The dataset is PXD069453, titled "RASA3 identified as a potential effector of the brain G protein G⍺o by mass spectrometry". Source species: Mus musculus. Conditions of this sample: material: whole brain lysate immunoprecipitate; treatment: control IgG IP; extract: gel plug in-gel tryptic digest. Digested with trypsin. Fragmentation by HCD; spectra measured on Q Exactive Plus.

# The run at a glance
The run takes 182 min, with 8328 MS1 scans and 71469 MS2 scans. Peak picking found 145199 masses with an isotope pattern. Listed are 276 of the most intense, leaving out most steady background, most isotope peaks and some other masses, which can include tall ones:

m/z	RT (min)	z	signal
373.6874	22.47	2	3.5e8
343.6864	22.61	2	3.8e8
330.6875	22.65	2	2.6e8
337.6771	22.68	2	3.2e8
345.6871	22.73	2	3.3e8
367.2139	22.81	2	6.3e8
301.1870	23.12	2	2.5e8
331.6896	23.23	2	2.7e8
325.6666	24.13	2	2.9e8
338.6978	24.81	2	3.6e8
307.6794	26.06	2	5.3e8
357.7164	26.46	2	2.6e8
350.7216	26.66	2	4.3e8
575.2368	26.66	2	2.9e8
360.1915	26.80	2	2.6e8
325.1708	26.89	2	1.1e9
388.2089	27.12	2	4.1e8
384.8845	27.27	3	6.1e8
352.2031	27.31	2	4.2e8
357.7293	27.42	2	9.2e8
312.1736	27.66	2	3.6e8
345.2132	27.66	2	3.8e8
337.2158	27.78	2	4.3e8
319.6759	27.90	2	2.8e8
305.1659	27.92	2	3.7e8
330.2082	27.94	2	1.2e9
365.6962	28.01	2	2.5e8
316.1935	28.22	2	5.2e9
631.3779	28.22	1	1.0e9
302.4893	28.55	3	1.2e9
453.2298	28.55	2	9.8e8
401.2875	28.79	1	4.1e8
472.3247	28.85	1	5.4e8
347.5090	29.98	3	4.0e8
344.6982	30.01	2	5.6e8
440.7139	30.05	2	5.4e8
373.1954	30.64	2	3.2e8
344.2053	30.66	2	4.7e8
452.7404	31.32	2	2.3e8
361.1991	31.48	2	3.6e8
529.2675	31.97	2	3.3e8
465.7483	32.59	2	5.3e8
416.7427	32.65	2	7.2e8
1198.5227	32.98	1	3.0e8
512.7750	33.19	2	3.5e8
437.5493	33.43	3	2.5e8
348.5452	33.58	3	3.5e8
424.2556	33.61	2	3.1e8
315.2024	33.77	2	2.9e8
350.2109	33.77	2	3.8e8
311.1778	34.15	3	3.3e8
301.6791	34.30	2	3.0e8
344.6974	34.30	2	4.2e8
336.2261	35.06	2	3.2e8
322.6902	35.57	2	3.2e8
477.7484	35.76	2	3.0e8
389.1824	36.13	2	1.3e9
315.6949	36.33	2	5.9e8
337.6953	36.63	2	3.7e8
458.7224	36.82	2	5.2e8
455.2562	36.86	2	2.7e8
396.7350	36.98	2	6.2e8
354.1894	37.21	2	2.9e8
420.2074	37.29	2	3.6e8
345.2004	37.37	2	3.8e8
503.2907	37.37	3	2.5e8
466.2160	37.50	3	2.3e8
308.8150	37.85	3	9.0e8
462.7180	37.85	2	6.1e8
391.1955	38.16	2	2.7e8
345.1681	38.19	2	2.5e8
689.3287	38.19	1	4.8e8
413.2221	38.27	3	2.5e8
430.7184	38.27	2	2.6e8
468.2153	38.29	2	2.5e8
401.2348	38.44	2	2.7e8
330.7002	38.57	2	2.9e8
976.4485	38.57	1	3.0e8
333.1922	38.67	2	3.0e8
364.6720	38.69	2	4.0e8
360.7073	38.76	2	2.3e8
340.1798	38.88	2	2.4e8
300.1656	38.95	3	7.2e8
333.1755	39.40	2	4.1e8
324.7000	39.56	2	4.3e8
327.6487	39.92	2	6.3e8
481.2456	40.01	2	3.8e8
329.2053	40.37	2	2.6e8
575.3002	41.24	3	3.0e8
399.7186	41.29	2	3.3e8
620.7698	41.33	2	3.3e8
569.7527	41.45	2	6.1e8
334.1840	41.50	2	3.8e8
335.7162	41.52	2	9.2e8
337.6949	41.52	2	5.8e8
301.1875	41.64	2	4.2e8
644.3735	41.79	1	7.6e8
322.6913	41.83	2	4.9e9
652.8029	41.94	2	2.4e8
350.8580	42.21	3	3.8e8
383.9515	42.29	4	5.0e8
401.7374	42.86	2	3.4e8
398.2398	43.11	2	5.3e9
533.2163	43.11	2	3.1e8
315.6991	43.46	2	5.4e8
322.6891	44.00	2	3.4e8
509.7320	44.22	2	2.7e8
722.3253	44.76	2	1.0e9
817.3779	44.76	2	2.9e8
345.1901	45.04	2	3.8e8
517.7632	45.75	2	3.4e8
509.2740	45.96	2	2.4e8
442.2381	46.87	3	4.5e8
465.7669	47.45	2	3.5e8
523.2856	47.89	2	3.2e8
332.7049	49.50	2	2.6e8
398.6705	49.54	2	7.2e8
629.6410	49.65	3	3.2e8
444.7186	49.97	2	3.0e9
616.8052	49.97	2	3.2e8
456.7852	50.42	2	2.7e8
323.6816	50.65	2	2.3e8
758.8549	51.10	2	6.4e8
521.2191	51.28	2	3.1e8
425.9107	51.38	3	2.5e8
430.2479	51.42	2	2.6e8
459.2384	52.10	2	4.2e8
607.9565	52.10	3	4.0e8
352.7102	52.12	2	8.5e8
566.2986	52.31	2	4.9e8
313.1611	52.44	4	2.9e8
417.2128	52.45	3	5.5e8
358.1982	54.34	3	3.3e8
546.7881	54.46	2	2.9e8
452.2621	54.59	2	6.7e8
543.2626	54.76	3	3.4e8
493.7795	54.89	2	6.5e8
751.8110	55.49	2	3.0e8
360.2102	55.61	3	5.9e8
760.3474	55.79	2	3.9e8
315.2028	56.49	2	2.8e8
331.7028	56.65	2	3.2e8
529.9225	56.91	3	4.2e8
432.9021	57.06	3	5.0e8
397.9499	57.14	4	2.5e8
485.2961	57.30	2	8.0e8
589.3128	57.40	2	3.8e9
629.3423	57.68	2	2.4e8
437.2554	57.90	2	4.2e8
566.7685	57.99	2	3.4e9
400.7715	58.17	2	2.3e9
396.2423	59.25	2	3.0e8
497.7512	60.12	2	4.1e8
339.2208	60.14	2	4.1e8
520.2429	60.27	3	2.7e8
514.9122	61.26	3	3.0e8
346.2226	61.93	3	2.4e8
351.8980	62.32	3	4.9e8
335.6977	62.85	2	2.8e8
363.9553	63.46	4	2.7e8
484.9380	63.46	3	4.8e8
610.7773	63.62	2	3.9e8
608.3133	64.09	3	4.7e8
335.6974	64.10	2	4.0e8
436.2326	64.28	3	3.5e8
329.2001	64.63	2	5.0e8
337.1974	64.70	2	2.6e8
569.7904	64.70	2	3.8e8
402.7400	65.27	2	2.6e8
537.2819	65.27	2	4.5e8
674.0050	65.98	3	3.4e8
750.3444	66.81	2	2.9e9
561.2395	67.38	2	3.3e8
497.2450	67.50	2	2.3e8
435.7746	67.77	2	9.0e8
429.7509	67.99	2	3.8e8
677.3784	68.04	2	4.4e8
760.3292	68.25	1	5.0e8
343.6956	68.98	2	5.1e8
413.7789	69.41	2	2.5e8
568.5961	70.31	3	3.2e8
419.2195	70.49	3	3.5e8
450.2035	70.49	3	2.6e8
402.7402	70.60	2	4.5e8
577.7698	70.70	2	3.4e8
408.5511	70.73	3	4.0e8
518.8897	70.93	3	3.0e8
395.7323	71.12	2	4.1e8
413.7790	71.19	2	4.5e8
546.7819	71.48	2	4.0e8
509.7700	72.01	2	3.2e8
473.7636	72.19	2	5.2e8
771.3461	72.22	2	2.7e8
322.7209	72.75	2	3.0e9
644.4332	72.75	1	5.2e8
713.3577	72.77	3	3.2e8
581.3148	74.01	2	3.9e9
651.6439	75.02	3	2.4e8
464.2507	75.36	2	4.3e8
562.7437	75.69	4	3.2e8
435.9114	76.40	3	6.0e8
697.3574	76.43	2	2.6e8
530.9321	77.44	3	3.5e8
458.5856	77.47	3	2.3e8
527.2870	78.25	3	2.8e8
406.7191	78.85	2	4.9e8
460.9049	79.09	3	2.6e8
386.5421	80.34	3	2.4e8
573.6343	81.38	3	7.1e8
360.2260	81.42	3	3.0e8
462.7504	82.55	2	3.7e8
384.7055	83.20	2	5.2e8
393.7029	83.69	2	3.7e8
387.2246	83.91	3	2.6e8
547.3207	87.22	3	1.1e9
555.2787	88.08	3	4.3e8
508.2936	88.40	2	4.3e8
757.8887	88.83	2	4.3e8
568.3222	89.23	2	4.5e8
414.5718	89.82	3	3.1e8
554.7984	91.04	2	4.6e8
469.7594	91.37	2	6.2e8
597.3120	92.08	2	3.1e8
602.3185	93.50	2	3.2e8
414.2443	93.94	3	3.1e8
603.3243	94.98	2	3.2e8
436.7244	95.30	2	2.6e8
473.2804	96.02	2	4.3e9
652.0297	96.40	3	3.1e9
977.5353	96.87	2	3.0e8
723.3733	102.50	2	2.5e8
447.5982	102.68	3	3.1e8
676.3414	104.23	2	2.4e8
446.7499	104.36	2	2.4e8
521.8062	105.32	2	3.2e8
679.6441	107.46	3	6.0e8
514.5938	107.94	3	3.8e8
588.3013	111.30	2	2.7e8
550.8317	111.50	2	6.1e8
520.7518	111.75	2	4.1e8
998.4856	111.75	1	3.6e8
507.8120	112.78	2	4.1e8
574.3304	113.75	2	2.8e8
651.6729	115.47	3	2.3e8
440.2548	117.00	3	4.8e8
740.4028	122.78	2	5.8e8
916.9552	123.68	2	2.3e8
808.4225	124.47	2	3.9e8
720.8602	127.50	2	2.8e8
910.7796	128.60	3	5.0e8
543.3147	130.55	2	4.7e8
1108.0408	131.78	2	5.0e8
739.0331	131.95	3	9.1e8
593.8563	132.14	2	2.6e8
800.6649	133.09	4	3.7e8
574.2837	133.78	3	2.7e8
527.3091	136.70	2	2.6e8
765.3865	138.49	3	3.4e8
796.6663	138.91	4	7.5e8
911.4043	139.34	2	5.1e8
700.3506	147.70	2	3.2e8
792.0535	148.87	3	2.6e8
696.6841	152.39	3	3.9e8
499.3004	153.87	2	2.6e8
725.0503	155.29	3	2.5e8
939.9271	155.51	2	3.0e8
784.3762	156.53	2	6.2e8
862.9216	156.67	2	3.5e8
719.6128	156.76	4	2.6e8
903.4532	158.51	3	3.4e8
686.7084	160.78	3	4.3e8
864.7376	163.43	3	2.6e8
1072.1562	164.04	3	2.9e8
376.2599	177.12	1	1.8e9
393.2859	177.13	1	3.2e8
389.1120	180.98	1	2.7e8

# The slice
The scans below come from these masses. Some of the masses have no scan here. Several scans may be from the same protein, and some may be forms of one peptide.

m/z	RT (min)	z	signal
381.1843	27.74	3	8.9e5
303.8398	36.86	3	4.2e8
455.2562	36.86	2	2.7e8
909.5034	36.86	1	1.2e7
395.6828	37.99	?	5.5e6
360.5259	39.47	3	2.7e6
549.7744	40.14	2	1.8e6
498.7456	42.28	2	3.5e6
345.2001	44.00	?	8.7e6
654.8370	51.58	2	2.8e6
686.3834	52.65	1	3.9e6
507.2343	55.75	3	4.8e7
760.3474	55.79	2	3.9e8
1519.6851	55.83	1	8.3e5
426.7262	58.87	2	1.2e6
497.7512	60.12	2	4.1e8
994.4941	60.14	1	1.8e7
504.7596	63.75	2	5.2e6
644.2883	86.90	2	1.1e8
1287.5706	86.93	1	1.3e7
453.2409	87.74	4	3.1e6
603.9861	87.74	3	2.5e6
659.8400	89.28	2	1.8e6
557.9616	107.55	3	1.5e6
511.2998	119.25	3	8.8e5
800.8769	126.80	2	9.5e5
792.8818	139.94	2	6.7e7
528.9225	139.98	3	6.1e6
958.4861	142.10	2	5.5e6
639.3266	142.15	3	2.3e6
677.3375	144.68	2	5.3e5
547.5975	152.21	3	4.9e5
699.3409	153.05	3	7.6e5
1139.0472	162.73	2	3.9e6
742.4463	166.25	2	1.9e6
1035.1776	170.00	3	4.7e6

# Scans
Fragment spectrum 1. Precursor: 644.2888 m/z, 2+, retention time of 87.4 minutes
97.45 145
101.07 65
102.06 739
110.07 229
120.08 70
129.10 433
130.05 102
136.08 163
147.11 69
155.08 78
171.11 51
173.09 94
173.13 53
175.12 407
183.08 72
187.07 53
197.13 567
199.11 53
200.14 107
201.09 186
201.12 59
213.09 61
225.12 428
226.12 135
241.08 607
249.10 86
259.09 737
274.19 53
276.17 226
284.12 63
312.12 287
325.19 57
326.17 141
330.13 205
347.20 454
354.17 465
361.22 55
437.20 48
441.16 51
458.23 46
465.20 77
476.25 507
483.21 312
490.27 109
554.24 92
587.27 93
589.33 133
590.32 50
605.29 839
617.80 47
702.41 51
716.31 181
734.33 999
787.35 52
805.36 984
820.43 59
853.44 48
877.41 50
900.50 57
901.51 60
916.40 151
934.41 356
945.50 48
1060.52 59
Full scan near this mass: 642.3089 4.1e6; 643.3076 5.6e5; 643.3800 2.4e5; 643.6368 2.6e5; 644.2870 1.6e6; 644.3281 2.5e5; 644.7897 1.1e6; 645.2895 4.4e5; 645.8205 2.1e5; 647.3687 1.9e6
Match: (pyro)-QLEEAEEEATR
Estimated confidence: 0.99
From: Myosin-10 (Myh10, Q61879)
Labelled peaks: {"101.07": "imm Q", "102.06": "imm E", "155.08": "int(AT-H2O)", "173.09": "int(AT)", "175.12": "y1", "183.08": "int(EA-H2O)", "197.13": "a2", "201.09": "int(EA)", "225.12": "b2", "241.08": "int(EE-H2O)", "259.09": "int(EE)", "276.17": "y2", "312.12": "int(EEA-H2O)", "326.17": "a3", "330.13": "int(EEA)", "347.20": "y3", "354.17": "b3", "458.23": "y4-H2O", "465.20": "b4-H2O", "476.25": "y4", "483.21": "b4", "554.24": "b5", "587.27": "y5-H2O", "605.29": "y5", "716.31": "y6-H2O", "734.33": "y6", "787.35": "y7-H2O", "805.36": "y7", "916.40": "y8-H2O", "934.41": "y8"}

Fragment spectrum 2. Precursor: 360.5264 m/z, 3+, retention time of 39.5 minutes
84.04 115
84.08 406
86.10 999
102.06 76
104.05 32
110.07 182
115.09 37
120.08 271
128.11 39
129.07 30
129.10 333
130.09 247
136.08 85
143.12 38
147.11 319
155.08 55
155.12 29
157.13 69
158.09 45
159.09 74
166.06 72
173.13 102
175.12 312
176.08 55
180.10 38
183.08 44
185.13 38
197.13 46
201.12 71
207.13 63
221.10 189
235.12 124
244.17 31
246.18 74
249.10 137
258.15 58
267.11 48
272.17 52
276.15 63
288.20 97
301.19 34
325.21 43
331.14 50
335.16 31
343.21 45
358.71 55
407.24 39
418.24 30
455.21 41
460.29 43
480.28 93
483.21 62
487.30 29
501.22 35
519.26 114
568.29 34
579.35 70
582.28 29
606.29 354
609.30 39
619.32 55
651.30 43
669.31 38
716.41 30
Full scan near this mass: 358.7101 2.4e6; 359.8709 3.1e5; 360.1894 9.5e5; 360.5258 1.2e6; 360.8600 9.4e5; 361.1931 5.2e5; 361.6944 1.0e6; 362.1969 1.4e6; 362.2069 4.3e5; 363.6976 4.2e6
Match: EHPHVSFVK
Estimated confidence: 0.99
From: Glutaredoxin-3 (Glrx3, Q9CQM9)
Labelled peaks: {"84.04": "imm E-H2O", "84.08": "imm K-NH3", "102.06": "a1", "110.07": "imm H", "120.08": "imm F", "129.10": "y1-H2O", "130.09": "y1-NH3", "147.11": "y1", "197.13": "y3^2+", "246.18": "y2", "249.10": "b2-H2O", "267.11": "b2", "335.16": "b6-H2O^2+", "358.71": "y6^2+", "407.24": "y7^2+", "480.28": "y4", "483.21": "b4-H2O", "501.22": "b4", "568.29": "int(PHVSF)", "579.35": "y5", "582.28": "b5-H2O", "669.31": "b6-H2O", "716.41": "y6"}

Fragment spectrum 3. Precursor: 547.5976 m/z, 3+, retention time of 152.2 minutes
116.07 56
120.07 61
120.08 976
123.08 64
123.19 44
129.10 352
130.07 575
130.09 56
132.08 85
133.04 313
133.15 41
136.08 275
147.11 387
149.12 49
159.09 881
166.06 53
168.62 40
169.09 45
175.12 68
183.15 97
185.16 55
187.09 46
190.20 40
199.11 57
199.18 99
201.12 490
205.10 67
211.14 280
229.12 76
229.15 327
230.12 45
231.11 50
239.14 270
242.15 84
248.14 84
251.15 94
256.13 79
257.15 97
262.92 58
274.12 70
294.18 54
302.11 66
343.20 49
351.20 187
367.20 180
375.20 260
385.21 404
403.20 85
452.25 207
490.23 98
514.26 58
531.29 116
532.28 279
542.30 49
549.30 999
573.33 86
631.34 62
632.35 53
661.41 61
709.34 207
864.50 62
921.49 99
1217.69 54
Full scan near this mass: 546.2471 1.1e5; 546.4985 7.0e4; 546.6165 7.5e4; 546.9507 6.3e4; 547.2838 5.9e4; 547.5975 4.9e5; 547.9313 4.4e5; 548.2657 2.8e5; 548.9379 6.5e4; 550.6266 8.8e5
Match: (ac)-TIQFVDWC(cam)PTGFK
Estimated confidence: 0.90
From: Tubulin alpha-1A chain (Tuba1a, P68369) (or a close relative)
Labelled peaks: {"116.07": "a1", "120.08": "imm F", "129.10": "y1-H2O", "130.09": "y1-NH3", "133.04": "imm C(cam)", "147.11": "y1", "159.09": "imm W", "199.11": "int(PT)", "205.10": "int(GF)", "229.15": "a2", "239.14": "b2-H2O", "242.15": "int(IQ)", "256.13": "int(PTG)", "257.15": "b2", "274.12": "int(DW-CO)", "294.18": "y2", "302.11": "int(DW)", "351.20": "y3", "367.20": "b3-H2O", "375.20": "int(QFV)", "385.21": "b3", "403.20": "int(PTGF)", "452.25": "y4", "490.23": "int(QFVD)", "514.26": "b4-H2O", "531.29": "y5-H2O", "532.28": "b4", "549.30": "y5", "631.34": "b5", "709.34": "y6"}

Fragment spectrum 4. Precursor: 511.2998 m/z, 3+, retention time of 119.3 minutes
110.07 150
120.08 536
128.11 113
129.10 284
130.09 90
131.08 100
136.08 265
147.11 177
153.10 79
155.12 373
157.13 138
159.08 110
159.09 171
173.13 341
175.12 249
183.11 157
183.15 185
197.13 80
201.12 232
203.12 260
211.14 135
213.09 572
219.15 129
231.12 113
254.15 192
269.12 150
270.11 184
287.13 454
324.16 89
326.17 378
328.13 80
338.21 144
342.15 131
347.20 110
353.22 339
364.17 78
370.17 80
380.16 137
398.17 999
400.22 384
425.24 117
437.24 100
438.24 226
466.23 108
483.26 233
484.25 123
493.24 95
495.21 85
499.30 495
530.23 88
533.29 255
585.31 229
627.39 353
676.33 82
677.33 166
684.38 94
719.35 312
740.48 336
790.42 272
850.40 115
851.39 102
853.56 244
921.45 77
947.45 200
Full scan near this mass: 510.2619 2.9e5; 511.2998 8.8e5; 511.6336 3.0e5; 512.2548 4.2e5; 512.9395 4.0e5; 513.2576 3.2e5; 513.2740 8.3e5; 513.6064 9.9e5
Match: LSLDSYLLKPVQR
Estimated confidence: 0.99
From: Guanine nucleotide exchange factor DBS (Mcf2l, Q64096)
Labelled peaks: {"136.08": "imm Y", "173.13": "a2", "175.12": "y1", "183.11": "b2-H2O", "201.12": "b2", "499.30": "y4", "627.39": "y5", "740.48": "y6", "853.56": "y7"}

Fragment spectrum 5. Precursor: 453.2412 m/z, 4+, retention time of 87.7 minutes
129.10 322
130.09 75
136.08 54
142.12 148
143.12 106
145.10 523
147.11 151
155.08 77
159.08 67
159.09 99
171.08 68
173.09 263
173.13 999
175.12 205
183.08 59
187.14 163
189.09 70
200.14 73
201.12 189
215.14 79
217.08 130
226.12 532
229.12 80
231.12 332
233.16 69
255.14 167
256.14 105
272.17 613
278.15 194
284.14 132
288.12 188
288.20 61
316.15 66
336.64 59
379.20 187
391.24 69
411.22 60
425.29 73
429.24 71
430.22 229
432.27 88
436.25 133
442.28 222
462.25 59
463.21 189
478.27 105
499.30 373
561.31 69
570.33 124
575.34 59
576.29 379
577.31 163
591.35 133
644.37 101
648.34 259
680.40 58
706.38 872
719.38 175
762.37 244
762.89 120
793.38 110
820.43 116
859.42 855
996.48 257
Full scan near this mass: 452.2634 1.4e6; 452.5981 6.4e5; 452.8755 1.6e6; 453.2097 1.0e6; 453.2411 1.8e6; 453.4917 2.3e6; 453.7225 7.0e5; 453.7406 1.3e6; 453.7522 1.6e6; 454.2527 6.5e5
Match: ITASEALKHPWIC(cam)QR
Estimated confidence: 0.99
From: Calcium/calmodulin-dependent protein kinase type II subunit delta (Camk2d, Q6PHZ2)
Labelled peaks: {"159.09": "imm W", "175.12": "y1", "187.14": "a2", "215.14": "b2", "288.12": "int(ASE)", "430.22": "y6^2+", "463.21": "y3", "576.29": "y4", "719.38": "y11^2+", "762.37": "y5", "762.89": "y12^2+", "859.42": "y6", "996.48": "y7"}
Probable co-eluting peptide: SLDLVTMK/2 at m/z 453.75, with y1 147.11, b2 201.12, y2 278.15, b3 316.15, y3 379.20, b4 429.24, y4 478.27, y5 591.35, y6 706.38

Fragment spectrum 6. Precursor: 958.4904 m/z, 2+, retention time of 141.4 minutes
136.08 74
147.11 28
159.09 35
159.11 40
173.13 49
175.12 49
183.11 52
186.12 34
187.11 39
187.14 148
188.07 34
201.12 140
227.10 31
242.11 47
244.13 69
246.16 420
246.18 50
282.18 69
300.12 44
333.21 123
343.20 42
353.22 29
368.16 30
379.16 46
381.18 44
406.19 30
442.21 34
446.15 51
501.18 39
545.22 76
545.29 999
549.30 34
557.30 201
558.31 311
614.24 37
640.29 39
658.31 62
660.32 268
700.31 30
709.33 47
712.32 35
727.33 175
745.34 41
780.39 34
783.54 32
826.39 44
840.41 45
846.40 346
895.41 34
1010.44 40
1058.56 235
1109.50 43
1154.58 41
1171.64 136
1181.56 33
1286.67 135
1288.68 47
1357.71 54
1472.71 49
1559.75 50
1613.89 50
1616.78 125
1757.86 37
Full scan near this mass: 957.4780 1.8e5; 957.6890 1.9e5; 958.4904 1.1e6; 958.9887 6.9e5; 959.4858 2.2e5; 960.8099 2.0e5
Match: ISVGSDADLVIWDPDSVK
Estimated confidence: 0.99
From: Dihydropyrimidinase-related protein 2 (Dpysl2, O08553)
Labelled peaks: {"147.11": "y1", "159.09": "imm W", "159.11": "int(SV-CO)", "173.13": "a2", "183.11": "b2-H2O", "187.11": "int(SV)", "201.12": "b2", "244.13": "int(SVG)", "246.18": "y2", "282.18": "b3-H2O", "333.21": "y3", "545.29": "y5", "660.32": "y6", "727.33": "b8-H2O", "745.34": "b8", "780.39": "y14^2+", "840.41": "b9-H2O", "846.40": "y7", "1058.56": "y9", "1171.64": "y10", "1286.67": "y11", "1357.71": "y12", "1472.71": "y13", "1559.75": "y14", "1616.78": "y15"}

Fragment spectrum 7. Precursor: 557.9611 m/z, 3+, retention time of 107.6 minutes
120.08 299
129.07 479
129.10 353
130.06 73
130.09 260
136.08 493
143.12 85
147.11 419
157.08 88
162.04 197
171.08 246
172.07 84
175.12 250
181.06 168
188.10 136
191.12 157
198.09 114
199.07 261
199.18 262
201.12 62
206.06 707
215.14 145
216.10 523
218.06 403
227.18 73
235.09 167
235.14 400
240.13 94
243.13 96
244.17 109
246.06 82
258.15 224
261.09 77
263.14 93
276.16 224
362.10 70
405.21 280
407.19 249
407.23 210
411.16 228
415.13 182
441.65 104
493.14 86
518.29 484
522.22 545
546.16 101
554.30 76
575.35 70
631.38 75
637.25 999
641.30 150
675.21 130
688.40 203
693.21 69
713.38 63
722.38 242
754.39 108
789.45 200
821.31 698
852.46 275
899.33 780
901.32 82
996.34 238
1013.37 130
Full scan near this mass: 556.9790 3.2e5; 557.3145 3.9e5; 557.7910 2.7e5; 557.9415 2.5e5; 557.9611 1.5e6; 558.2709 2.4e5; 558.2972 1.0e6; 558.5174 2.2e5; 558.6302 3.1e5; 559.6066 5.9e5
Match: LEFHNIETGIITER
Estimated confidence: 0.99
From: Neurexin-1 (Nrxn1, Q9CS84)
Labelled peaks: {"120.08": "imm F", "175.12": "y1", "215.14": "a2", "243.13": "b2", "405.21": "y3", "518.29": "y4", "631.38": "y5", "641.30": "b5", "688.40": "y6", "754.39": "b6", "789.45": "y7"}

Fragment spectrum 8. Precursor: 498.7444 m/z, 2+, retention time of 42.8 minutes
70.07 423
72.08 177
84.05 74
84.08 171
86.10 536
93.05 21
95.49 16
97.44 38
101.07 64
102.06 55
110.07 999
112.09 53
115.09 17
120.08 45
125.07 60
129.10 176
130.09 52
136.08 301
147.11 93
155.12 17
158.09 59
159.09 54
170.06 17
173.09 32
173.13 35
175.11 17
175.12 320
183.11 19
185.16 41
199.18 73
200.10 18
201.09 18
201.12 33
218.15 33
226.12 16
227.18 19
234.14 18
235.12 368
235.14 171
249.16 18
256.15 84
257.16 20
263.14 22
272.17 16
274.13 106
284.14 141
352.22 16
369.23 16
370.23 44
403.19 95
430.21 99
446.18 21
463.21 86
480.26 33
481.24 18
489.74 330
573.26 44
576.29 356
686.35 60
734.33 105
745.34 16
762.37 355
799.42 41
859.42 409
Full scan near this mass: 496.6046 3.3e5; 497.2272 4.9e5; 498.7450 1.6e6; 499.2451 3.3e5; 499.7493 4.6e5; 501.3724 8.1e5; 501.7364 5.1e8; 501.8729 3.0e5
Against scan 5, this peptide measures about 813.46 Da lighter. Shared peaks include that scan's y1, y3, y4, y5, y6 and y6^2+.
Match: HPWIC(cam)QR
Estimated confidence: 0.99
From: Calcium/calmodulin-dependent protein kinase type II subunit delta (Camk2d, Q6PHZ2)
Labelled peaks: {"70.07": "imm P", "84.05": "imm Q-NH3", "86.10": "imm L/I", "101.07": "imm Q", "110.07": "imm H", "112.09": "imm R-NH3", "158.09": "y1-NH3", "159.09": "imm W", "175.12": "y1", "235.12": "b2", "256.15": "int(PW-CO)", "284.14": "int(PW)", "403.19": "b3-H2O", "430.21": "y6^2+", "446.18": "y3-NH3", "463.21": "y3", "489.74": "p-H2O^2+", "576.29": "y4", "745.34": "y5-NH3", "762.37": "y5", "859.42": "y6"}

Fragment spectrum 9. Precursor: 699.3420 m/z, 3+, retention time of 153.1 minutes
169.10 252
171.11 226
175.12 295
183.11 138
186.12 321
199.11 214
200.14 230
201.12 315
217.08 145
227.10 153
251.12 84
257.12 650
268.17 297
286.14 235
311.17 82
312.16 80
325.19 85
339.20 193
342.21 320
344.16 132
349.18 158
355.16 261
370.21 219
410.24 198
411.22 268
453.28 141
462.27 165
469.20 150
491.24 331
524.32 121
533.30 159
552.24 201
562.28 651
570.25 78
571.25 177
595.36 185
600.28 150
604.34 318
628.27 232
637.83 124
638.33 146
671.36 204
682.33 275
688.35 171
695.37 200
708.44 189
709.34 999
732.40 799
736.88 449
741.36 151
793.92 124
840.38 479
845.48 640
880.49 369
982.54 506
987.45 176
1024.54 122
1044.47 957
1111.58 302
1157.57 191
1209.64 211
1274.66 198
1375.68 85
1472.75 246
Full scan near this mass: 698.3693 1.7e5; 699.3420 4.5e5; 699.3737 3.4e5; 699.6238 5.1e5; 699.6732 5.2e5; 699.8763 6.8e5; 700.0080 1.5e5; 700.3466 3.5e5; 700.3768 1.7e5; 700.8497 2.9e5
Match: AANIPEQNTIGFMFAC(cam)VGR
Estimated confidence: 0.99
From: F-box only protein 22 (Fbxo22, Q78JE5)
Labelled peaks: {"175.12": "y1", "257.12": "b3", "325.19": "int(NIP)", "342.21": "a4", "355.16": "int(PEQ)", "370.21": "b4", "469.20": "int(PEQN)", "491.24": "y4", "562.28": "y5", "570.25": "int(PEQNT)", "709.34": "y6", "840.38": "y7", "987.45": "y8", "1044.47": "y9", "1157.57": "y10"}

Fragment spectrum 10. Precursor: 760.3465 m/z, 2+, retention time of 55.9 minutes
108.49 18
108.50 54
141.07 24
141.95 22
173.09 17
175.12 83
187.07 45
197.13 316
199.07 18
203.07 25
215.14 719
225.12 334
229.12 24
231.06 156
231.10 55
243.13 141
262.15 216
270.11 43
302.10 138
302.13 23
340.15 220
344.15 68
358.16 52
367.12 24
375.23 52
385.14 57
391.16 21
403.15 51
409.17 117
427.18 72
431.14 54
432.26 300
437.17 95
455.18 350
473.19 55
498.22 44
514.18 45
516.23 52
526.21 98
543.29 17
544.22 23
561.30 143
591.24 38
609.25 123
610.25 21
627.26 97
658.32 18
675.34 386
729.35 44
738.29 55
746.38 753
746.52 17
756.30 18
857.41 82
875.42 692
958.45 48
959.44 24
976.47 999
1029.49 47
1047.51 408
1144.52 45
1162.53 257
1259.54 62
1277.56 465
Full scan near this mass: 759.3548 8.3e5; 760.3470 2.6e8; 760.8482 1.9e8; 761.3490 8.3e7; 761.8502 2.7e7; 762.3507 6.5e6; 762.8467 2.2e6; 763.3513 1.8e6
Match: ELDDATEANEGLSR
Estimated confidence: 0.99
From: Myosin-10 (Myh10, Q61879)
Labelled peaks: {"173.09": "int(AT)", "175.12": "y1", "187.07": "int(DA)", "203.07": "int(DD-CO)", "215.14": "a2", "225.12": "b2-H2O", "229.12": "int(LD)", "231.06": "int(DD)", "231.10": "int(TE)", "243.13": "b2", "262.15": "y2", "302.10": "int(DDA)", "302.13": "int(ATE)", "340.15": "b3-H2O", "344.15": "int(LDD)", "358.16": "b3", "375.23": "y3", "403.15": "int(DDAT)", "432.26": "y4", "455.18": "b4-H2O", "473.19": "b4", "516.23": "a5", "526.21": "b5-H2O", "543.29": "y5-H2O", "544.22": "b5", "561.30": "y5", "627.26": "b6-H2O", "658.32": "y6-NH3", "675.34": "y6", "729.35": "y7-NH3", "746.38": "y7", "756.30": "b7-H2O", "857.41": "y8-H2O", "875.42": "y8", "958.45": "y9-H2O", "959.44": "y9-NH3", "976.47": "y9", "1029.49": "y10-H2O", "1047.51": "y10", "1144.52": "y11-H2O", "1162.53": "y11", "1259.54": "y12-H2O", "1277.56": "y12"}

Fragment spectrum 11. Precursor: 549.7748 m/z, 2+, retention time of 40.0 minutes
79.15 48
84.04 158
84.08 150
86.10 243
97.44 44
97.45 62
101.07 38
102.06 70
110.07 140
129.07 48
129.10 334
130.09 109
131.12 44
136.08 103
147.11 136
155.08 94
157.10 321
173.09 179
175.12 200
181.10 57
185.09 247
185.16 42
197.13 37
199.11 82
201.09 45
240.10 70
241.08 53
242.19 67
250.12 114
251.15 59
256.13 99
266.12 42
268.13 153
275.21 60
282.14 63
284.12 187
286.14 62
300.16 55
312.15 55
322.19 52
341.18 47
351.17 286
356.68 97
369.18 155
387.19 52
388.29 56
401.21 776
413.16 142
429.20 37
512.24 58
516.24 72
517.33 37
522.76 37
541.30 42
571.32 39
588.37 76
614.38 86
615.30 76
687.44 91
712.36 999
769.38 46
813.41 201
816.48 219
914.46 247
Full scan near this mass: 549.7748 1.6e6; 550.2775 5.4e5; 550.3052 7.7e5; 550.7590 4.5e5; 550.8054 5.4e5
Match: SPTTPVDPER
Estimated confidence: 0.99
From: Calmodulin-regulated spectrin-associated protein 2 (Camsap2, Q8C1B1)
Labelled peaks: {"84.04": "imm E-H2O", "102.06": "imm E", "157.10": "a2", "175.12": "y1", "181.10": "int(PT-H2O)", "185.09": "b2", "197.13": "int(PV)", "199.11": "int(PT)", "268.13": "b3-H2O", "282.14": "int(PTT-H2O)", "286.14": "b3", "300.16": "int(PTT)", "312.15": "int(PVD)", "356.68": "y6^2+", "369.18": "b4-H2O", "387.19": "b4", "401.21": "y3", "516.24": "y4", "615.30": "y5", "712.36": "y6", "813.41": "y7", "914.46": "y8"}

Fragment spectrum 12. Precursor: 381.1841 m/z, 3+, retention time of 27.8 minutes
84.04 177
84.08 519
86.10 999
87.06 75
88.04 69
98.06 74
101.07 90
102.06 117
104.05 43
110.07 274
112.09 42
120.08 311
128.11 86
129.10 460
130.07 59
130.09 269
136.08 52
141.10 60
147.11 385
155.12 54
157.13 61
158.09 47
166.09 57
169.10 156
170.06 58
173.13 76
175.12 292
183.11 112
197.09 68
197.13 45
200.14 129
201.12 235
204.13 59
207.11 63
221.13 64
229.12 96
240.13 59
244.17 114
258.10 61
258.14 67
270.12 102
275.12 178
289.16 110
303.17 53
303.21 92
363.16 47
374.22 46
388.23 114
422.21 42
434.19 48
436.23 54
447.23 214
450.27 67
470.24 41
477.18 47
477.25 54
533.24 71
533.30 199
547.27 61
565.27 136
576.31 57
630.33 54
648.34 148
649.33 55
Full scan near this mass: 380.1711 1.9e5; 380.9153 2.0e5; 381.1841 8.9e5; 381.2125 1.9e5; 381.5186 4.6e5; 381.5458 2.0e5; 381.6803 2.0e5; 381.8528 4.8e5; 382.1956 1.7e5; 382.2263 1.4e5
Match: HHSDTNFGVK
Estimated confidence: 0.99
From: NHS-like protein 2 (Nhsl2, B1AXH1)
Labelled peaks: {"84.08": "imm K-NH3", "87.06": "imm N", "88.04": "imm D", "110.07": "imm H", "120.08": "imm F", "129.10": "y1-H2O", "130.09": "y1-NH3", "147.11": "y1", "275.12": "b2", "303.21": "y3", "363.16": "int(TNF)", "450.27": "y4", "477.18": "b4"}

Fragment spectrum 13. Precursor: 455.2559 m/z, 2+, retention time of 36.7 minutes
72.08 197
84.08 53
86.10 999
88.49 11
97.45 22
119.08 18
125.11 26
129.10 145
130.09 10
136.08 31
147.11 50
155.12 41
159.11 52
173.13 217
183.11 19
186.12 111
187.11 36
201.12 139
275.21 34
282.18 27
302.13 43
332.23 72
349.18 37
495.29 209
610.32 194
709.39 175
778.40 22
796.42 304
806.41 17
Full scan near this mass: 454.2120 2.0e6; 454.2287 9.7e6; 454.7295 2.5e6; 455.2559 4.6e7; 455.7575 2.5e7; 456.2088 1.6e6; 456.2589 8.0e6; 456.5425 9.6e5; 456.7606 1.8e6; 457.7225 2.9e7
Match: LSVDYGKK
Estimated confidence: 0.99
From: Tubulin alpha-1A chain (Tuba1a, P68369) (or a close relative)
Labelled peaks: {"72.08": "imm V", "84.08": "imm K-NH3", "86.10": "imm L/I", "129.10": "y1-H2O", "130.09": "y1-NH3", "136.08": "imm Y", "147.11": "y1", "159.11": "int(SV-CO)", "173.13": "a2", "183.11": "b2-H2O", "186.12": "int(GK)", "187.11": "int(SV)", "201.12": "b2", "275.21": "y2", "282.18": "b3-H2O", "302.13": "int(SVD)", "332.23": "y3", "349.18": "int(YGK)", "495.29": "y4", "610.32": "y5", "709.39": "y6", "778.40": "y7-H2O", "796.42": "y7"}

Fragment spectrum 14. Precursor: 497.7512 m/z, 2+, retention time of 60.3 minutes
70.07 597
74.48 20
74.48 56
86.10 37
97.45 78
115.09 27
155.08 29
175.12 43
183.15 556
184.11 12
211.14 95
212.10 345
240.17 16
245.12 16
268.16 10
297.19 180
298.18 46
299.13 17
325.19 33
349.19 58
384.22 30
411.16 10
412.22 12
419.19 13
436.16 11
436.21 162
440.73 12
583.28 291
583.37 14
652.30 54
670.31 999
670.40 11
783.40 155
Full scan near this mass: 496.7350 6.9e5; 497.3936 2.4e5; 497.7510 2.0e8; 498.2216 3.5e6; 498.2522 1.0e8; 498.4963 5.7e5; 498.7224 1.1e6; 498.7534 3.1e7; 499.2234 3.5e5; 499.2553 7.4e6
Match: GGPISFSSSR
Estimated confidence: 0.99
From: Myosin-10 (Myh10, Q61879)
Labelled peaks: {"70.07": "imm P", "86.10": "imm L/I", "155.08": "int(GP)", "175.12": "y1", "183.15": "int(PI-CO)", "184.11": "a3", "211.14": "int(PI)", "212.10": "b3", "245.12": "y2-NH3", "268.16": "int(GPI)", "297.19": "a4", "298.18": "int(PIS)", "325.19": "b4", "349.19": "y3", "384.22": "a5", "412.22": "b5", "419.19": "y4-NH3", "436.21": "y4", "440.73": "y8^2+", "583.28": "y5", "652.30": "y6-H2O", "670.31": "y6", "783.40": "y7"}

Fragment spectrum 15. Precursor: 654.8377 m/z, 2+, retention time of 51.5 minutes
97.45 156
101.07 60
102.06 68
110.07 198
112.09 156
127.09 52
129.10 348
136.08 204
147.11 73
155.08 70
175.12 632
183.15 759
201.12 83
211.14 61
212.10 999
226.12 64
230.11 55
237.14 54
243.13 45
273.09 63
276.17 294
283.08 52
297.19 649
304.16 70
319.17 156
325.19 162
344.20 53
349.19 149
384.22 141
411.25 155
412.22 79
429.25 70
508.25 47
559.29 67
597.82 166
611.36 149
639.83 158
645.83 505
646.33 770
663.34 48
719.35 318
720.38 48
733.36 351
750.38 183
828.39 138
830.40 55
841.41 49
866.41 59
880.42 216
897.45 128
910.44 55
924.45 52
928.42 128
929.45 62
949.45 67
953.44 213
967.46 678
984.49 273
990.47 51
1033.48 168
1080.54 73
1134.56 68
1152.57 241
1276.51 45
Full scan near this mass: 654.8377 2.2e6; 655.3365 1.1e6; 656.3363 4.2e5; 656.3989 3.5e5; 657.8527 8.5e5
Against scan 14, the neutral mass is about 314.17 Da heavier. Recurring here: that scan's b3, b4, b5 and y1. Shifted by that mass, divided by the ion's charge: scan 14's y4 to 750.38 (y7 here), y5 to 897.45 (y8 here), y6 to 984.49 (y9 here), y8^2+ to 597.82 (y11^2+ here).
Match: GGPISFSSSR(me)SGR
Estimated confidence: 0.55
From: Myosin-10 (Myh10, Q61879), if the peptide is right
Labelled peaks: {"112.09": "imm R-NH3", "127.09": "int(GP-CO)", "155.08": "int(GP)", "175.12": "y1", "183.15": "int(PI-CO)", "201.12": "int(IS)", "211.14": "int(PI)", "212.10": "b3", "297.19": "a4", "319.17": "y3", "325.19": "b4", "384.22": "a5", "412.22": "b5", "559.29": "b6", "597.82": "y11^2+", "645.83": "p-H2O^2+", "646.33": "b7", "663.34": "y6", "733.36": "b8", "750.38": "y7", "880.42": "y8-NH3", "897.45": "y8", "967.46": "y9-NH3", "984.49": "y9", "1080.54": "y10-NH3", "1134.56": "b12"}

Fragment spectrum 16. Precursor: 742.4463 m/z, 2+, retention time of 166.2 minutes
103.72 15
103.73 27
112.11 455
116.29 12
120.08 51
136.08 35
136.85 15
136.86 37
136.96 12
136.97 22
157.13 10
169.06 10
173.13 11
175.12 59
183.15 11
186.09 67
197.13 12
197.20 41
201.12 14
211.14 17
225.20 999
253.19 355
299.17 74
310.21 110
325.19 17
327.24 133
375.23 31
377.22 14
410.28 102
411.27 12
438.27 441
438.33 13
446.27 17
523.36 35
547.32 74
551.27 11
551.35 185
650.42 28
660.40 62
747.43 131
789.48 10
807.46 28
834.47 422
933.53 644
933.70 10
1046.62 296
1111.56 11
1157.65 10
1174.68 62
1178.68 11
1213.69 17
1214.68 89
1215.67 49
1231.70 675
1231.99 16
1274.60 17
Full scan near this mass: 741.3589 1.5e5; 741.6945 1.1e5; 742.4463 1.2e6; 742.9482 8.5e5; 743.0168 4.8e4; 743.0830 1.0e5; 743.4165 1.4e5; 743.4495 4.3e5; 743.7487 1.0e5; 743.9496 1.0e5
Match: (+26)-LIGQIVSSITASLR
Estimated confidence: 0.80
From: Tubulin alpha-1A chain (Tuba1a, P68369) (or a close relative), if the peptide is right
Labelled peaks: {"112.11": "a1", "173.13": "int(SI-CO)", "175.12": "y1", "186.09": "int(GQ)", "201.12": "int(SI)", "225.20": "a2", "253.19": "b2", "299.17": "int(IGQ)", "310.21": "b3", "375.23": "y3", "410.28": "a4", "438.27": "b4", "446.27": "y4", "523.36": "a5", "547.32": "y5", "551.35": "b5", "650.42": "b6", "660.40": "y6", "747.43": "y7", "807.46": "b8-NH3", "834.47": "y8", "933.53": "y9", "1046.62": "y10", "1157.65": "y11-NH3", "1174.68": "y11", "1178.68": "b12-H2O", "1213.69": "y12-H2O", "1214.68": "y12-NH3", "1231.70": "y12"}

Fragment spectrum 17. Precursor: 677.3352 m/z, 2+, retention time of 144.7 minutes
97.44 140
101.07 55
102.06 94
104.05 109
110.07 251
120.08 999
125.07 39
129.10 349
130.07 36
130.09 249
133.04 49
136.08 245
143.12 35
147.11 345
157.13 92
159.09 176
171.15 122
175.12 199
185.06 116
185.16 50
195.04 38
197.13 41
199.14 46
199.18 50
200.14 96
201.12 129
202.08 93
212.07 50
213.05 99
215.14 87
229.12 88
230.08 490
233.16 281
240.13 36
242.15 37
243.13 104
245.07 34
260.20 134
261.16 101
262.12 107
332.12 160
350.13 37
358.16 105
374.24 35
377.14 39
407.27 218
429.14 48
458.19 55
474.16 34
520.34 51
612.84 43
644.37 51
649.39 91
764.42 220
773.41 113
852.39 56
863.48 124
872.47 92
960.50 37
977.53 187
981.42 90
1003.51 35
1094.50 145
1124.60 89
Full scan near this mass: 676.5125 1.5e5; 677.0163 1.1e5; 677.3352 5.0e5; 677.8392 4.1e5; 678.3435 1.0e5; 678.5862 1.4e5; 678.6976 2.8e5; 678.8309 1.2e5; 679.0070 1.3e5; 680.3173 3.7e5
Match: DNFNVDEIFLK
Estimated confidence: 0.99
From: Ras-related protein Rab-12 (Rab12, P35283)
Labelled peaks: {"102.06": "imm E", "120.08": "imm F", "129.10": "y1-H2O", "130.09": "y1-NH3", "147.11": "y1", "202.08": "a2", "212.07": "b2-H2O", "213.05": "b2-NH3", "215.14": "int(EI-CO)", "230.08": "b2", "233.16": "int(IF-CO)", "243.13": "int(EI)", "245.07": "int(DE)", "260.20": "y2", "261.16": "int(IF)", "262.12": "int(NF)", "358.16": "int(DEI)", "374.24": "int(IFL)", "377.14": "b3", "407.27": "y3", "458.19": "int(NVDE)", "474.16": "b4-NH3", "520.34": "y4", "649.39": "y5", "764.42": "y6", "863.48": "y7", "960.50": "y8-NH3", "977.53": "y8", "1124.60": "y9"}

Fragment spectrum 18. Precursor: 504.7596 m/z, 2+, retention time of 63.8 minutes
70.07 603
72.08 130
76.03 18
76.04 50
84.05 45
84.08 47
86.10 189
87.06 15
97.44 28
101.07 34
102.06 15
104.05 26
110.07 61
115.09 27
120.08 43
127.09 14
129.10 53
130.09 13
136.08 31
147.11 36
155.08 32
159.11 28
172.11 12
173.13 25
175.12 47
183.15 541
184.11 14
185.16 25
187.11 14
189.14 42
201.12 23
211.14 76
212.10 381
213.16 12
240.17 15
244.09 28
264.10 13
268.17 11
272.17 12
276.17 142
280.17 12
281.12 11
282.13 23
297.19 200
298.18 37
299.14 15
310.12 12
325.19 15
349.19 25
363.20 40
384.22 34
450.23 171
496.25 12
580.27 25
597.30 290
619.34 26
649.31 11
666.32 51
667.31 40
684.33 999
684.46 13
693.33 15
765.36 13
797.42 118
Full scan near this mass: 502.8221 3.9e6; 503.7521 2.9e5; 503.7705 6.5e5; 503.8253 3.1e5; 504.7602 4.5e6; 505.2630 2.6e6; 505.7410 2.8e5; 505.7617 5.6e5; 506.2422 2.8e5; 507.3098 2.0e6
Against scan 14, the neutral mass is about 14.02 Da heavier. The peaks in common include scan 14's b3 and b4. Moved by the same mass: that scan's y1 to 189.14, y3 to 363.20, y4 to 450.23, y5 to 597.30, y6 to 684.33.
Match: GGPISFSSSR(me)
Estimated confidence: 0.90
From: Myosin-10 (Myh10, Q61879)
Labelled peaks: {"70.07": "imm P", "86.10": "imm L/I", "87.06": "a2", "120.08": "imm F", "127.09": "int(GP-CO)", "155.08": "int(GP)", "172.11": "y1-NH3", "173.13": "int(IS-CO)", "183.15": "int(PI-CO)", "184.11": "a3", "189.14": "y1", "201.12": "int(IS)", "211.14": "int(PI)", "212.10": "b3", "268.17": "int(GPI)", "276.17": "y2", "280.17": "int(PIS-H2O)", "297.19": "a4", "298.18": "int(PIS)", "325.19": "b4", "363.20": "y3", "450.23": "y4", "580.27": "y5-NH3", "597.30": "y5", "666.32": "y6-H2O", "667.31": "y6-NH3", "684.33": "y6", "797.42": "y7"}

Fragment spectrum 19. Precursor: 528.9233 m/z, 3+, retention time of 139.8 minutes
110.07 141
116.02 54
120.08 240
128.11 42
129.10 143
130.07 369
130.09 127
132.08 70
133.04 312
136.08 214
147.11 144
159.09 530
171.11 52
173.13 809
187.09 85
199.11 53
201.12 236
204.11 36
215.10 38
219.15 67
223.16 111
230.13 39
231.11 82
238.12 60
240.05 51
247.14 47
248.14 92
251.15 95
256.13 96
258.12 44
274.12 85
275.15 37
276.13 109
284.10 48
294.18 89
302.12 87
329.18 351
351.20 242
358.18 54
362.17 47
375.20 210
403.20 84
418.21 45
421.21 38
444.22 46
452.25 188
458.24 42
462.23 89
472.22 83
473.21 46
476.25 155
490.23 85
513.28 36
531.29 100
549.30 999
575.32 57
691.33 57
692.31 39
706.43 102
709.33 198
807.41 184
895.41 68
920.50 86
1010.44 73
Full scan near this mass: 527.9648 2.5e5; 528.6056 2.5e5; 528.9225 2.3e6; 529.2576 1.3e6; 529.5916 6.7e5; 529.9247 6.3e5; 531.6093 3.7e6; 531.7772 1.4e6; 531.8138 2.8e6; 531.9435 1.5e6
Match: SIQFVDWC(cam)PTGFK
Estimated confidence: 0.99
From: Tubulin alpha-1B chain (Tuba1b, P05213) (or a close relative)
Labelled peaks: {"120.08": "imm F", "129.10": "y1-H2O", "130.09": "y1-NH3", "133.04": "imm C(cam)", "147.11": "y1", "159.09": "imm W", "171.11": "int(PT-CO)", "173.13": "a2", "199.11": "int(PT)", "201.12": "b2", "215.10": "int(VD)", "219.15": "int(FV-CO)", "238.12": "int(PTG-H2O)", "247.14": "int(FV)", "248.14": "int(QF-CO)", "256.13": "int(PTG)", "274.12": "int(DW-CO)", "275.15": "y5^2+", "276.13": "int(QF)", "294.18": "y2", "302.12": "int(DW)", "329.18": "b3", "351.20": "y3", "362.17": "int(FVD)", "375.20": "int(QFV)", "403.20": "int(PTGF)", "452.25": "y4", "458.24": "b4-H2O", "476.25": "b4", "490.23": "int(QFVD)", "531.29": "y5-H2O", "549.30": "y5", "575.32": "b5", "692.31": "y6-NH3", "709.33": "y6", "895.41": "y7", "1010.44": "y8"}

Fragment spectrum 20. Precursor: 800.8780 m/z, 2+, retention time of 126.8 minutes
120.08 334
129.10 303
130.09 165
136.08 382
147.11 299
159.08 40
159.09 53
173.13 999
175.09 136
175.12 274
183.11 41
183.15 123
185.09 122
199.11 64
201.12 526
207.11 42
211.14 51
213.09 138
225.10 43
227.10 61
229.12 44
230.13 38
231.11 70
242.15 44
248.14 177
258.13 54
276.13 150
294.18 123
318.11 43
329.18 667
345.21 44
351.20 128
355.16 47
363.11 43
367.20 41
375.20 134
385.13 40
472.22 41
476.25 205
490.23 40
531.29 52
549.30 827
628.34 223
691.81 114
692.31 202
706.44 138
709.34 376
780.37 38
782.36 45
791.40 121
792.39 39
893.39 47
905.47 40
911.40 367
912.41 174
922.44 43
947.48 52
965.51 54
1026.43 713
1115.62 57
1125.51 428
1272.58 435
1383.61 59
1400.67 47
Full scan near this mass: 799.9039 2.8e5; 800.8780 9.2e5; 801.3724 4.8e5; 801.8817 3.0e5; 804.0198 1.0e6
Compared with scan 19, this peptide measures about 15.99 Da heavier. The peaks in common include scan 19's b2, b3, b4, y1, y2, y3, y5 and y6. Shifted by that mass: scan 19's y8 to 1026.43.
Match: SIQFVDW(ox)C(cam)PTGFK
Estimated confidence: 0.75
From: Tubulin alpha-1B chain (Tuba1b, P05213) (or a close relative), if the peptide is right
Labelled peaks: {"120.08": "imm F", "129.10": "y1-H2O", "130.09": "y1-NH3", "147.11": "y1", "159.08": "int(TG)", "159.09": "imm W", "173.13": "a2", "183.11": "b2-H2O", "199.11": "int(PT)", "201.12": "b2", "242.15": "int(IQ)", "248.14": "int(QF-CO)", "276.13": "int(QF)", "294.18": "y2", "318.11": "int(DW(ox))", "329.18": "b3", "351.20": "y3", "363.11": "int(W(ox)C(cam))", "375.20": "int(QFV)", "476.25": "b4", "490.23": "int(QFVD)", "531.29": "y5-H2O", "549.30": "y5", "691.81": "y11-H2O^2+", "692.31": "y6-NH3", "709.34": "y6", "893.39": "y7-H2O", "1026.43": "y8", "1125.51": "y9", "1272.58": "y10", "1383.61": "y11-NH3"}

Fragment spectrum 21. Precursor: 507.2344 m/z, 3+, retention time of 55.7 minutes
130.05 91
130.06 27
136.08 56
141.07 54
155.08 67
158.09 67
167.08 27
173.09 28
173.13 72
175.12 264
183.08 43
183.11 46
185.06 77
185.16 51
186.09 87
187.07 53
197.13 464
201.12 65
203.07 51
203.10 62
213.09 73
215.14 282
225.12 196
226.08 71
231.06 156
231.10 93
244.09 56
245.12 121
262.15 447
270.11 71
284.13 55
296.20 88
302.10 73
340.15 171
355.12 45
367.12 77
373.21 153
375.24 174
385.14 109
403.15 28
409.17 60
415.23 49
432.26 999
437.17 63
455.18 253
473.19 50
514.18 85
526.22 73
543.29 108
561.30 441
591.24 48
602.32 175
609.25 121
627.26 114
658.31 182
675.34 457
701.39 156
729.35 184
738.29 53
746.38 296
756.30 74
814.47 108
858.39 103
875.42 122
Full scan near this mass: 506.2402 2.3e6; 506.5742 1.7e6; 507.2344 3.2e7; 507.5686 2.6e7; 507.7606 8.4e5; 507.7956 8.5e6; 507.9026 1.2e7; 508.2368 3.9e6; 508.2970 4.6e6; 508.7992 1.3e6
The same neutral mass as scan 10, at another charge and at about the same time. Shared peaks include scan 10's y1, y2, y3, y4, y5, y6, y7 and y8.
Match: ELDDATEANEGLSR
Estimated confidence: 0.99
From: Myosin-10 (Myh10, Q61879)
Labelled peaks: {"155.08": "int(AT-H2O)", "158.09": "y1-NH3", "173.09": "int(AT)", "173.13": "int(LS-CO)", "175.12": "y1", "183.11": "int(LS-H2O)", "186.09": "int(AN)", "187.07": "int(DA)", "201.12": "int(LS)", "203.07": "int(DD-CO)", "203.10": "int(TE-CO)", "213.09": "int(TE-H2O)", "215.14": "a2", "225.12": "b2-H2O", "226.08": "int(NE-H2O)", "231.06": "int(DD)", "231.10": "int(TE)", "244.09": "int(NE)", "245.12": "y2-NH3", "262.15": "y2", "302.10": "int(DDA)", "340.15": "b3-H2O", "375.24": "y3", "403.15": "int(DDAT)", "415.23": "y4-NH3", "432.26": "y4", "455.18": "b4-H2O", "473.19": "b4", "526.22": "b5-H2O", "543.29": "y5-H2O", "561.30": "y5", "627.26": "b6-H2O", "658.31": "y6-NH3", "675.34": "y6", "729.35": "y7-NH3", "746.38": "y7", "756.30": "b7-H2O", "858.39": "y8-NH3", "875.42": "y8"}

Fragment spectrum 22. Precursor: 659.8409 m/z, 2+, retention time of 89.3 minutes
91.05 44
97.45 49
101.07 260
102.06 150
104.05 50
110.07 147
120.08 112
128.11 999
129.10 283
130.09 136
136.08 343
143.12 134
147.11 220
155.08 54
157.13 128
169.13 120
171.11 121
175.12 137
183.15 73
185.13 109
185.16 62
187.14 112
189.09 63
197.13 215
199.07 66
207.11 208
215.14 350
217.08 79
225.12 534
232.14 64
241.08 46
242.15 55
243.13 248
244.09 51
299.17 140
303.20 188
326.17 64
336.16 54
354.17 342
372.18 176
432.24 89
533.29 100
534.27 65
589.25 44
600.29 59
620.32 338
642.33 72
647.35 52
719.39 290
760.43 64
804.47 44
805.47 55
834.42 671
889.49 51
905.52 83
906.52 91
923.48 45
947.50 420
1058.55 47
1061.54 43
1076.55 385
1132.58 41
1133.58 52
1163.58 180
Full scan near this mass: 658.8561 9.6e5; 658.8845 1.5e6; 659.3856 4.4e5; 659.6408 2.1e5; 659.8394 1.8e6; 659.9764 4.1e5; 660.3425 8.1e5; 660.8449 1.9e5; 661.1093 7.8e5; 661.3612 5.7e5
Match: (ac)-LSEIDVSTEGVK
Estimated confidence: 0.85
From: EF-hand domain-containing protein D2 (Efhd2, Q9D8Y0)
Labelled peaks: {"102.06": "imm E", "128.11": "a1", "129.10": "y1-H2O", "130.09": "y1-NH3", "147.11": "y1", "189.09": "int(ST)", "199.07": "int(SE-H2O)", "215.14": "a2", "217.08": "int(SE)", "225.12": "b2-H2O", "243.13": "b2", "303.20": "y3", "354.17": "b3-H2O", "372.18": "b3", "432.24": "y4", "600.29": "b5", "620.32": "y6", "719.39": "y7", "834.42": "y8", "947.50": "y9", "1076.55": "y10", "1163.58": "y11"}

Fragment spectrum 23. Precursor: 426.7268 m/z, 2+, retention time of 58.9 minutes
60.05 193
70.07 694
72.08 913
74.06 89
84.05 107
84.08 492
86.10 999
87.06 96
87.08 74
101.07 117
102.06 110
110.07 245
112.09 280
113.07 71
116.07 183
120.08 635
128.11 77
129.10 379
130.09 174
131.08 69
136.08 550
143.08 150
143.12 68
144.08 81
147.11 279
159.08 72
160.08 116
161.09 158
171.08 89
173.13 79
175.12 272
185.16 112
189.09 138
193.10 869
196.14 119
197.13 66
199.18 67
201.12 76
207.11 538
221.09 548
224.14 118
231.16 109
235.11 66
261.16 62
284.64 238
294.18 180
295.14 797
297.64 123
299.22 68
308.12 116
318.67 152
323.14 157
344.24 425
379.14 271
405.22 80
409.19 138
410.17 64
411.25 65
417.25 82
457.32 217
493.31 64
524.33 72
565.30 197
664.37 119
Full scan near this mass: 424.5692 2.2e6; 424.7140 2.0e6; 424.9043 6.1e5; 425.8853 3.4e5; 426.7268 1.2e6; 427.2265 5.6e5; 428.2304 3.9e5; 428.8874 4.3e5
Match: STVGVDFK
Estimated confidence: 0.50
From: Ras-related protein Rab-12 (Rab12, P35283), if the peptide is right
Labelled peaks: {"60.05": "a1", "72.08": "imm V", "74.06": "imm T", "84.08": "imm K-NH3", "120.08": "imm F", "129.10": "y1-H2O", "130.09": "y1-NH3", "147.11": "y1", "161.09": "a2", "171.08": "b2-H2O", "189.09": "b2", "294.18": "y2", "565.30": "y5", "664.37": "y6"}

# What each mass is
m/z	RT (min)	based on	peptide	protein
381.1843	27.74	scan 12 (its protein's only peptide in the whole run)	HHSDTNFGVK	Nhsl2 (rests on one peptide)
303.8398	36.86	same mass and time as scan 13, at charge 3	LSVDYGKK	Tuba1a (or a close relative)
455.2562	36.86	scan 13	LSVDYGKK	Tuba1a (or a close relative)
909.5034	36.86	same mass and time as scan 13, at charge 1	LSVDYGKK	Tuba1a (or a close relative)
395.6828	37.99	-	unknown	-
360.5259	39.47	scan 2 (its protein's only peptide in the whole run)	EHPHVSFVK	Glrx3 (rests on one peptide)
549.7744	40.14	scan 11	SPTTPVDPER	Camsap2
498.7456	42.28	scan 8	HPWIC(cam)QR	Camk2d
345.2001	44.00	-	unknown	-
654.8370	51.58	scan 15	GGPISFSSSR(me)SGR (uncertain)	Myh10, if the peptide is right
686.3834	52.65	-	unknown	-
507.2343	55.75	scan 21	ELDDATEANEGLSR	Myh10
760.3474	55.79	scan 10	ELDDATEANEGLSR	Myh10
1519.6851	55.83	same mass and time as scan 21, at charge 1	ELDDATEANEGLSR	Myh10
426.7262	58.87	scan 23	STVGVDFK (uncertain)	Rab12, if the peptide is right
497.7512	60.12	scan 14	GGPISFSSSR	Myh10
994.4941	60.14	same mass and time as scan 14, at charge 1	GGPISFSSSR	Myh10
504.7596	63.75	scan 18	GGPISFSSSR(me)	Myh10
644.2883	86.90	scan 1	(pyro)-QLEEAEEEATR	Myh10
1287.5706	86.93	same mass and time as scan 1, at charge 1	(pyro)-QLEEAEEEATR	Myh10
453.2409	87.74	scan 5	ITASEALKHPWIC(cam)QR	Camk2d
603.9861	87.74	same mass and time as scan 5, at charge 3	ITASEALKHPWIC(cam)QR	Camk2d
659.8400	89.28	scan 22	(ac)-LSEIDVSTEGVK	Efhd2
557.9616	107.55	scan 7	LEFHNIETGIITER	Nrxn1
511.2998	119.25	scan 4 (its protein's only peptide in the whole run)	LSLDSYLLKPVQR	Mcf2l (rests on one peptide)
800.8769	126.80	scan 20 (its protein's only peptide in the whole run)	SIQFVDW(ox)C(cam)PTGFK (uncertain)	Tuba1b (or a close relative), if the peptide is right (rests on one peptide)
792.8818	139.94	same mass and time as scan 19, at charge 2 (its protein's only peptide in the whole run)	SIQFVDWC(cam)PTGFK	Tuba1b (or a close relative) (rests on one peptide)
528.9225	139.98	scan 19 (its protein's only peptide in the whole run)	SIQFVDWC(cam)PTGFK	Tuba1b (or a close relative) (rests on one peptide)
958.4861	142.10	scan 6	ISVGSDADLVIWDPDSVK	Dpysl2
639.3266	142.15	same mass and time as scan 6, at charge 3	ISVGSDADLVIWDPDSVK	Dpysl2
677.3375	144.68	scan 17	DNFNVDEIFLK	Rab12
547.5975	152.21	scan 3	(ac)-TIQFVDWC(cam)PTGFK	Tuba1a (or a close relative)
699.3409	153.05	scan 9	AANIPEQNTIGFMFAC(cam)VGR	Fbxo22
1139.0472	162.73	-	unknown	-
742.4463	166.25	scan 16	(+26)-LIGQIVSSITASLR (uncertain)	Tuba1a (or a close relative), if the peptide is right
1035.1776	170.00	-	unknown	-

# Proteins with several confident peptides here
- Scans 1, 10, 14, 18 and 21: 3 peptides of Myosin-10 (Myh10, Q61879). These scans cover residues 1885-1895, 1906-1919 and 1931-1940 of its 1976 residues. Scan 15 may belong here too.
- Scans 3 and 13: 2 peptides of Tubulin alpha-1A chain (Tuba1a, P68369). These scans cover residues 157-164 and 340-352 of its 451 residues. Each could also come from a close relative. Scan 16 may belong here too.
- Scans 5 and 8: 2 peptides of Calcium/calmodulin-dependent protein kinase type II subunit delta (Camk2d, Q6PHZ2). These scans cover residues 261-275 of its 499 residues.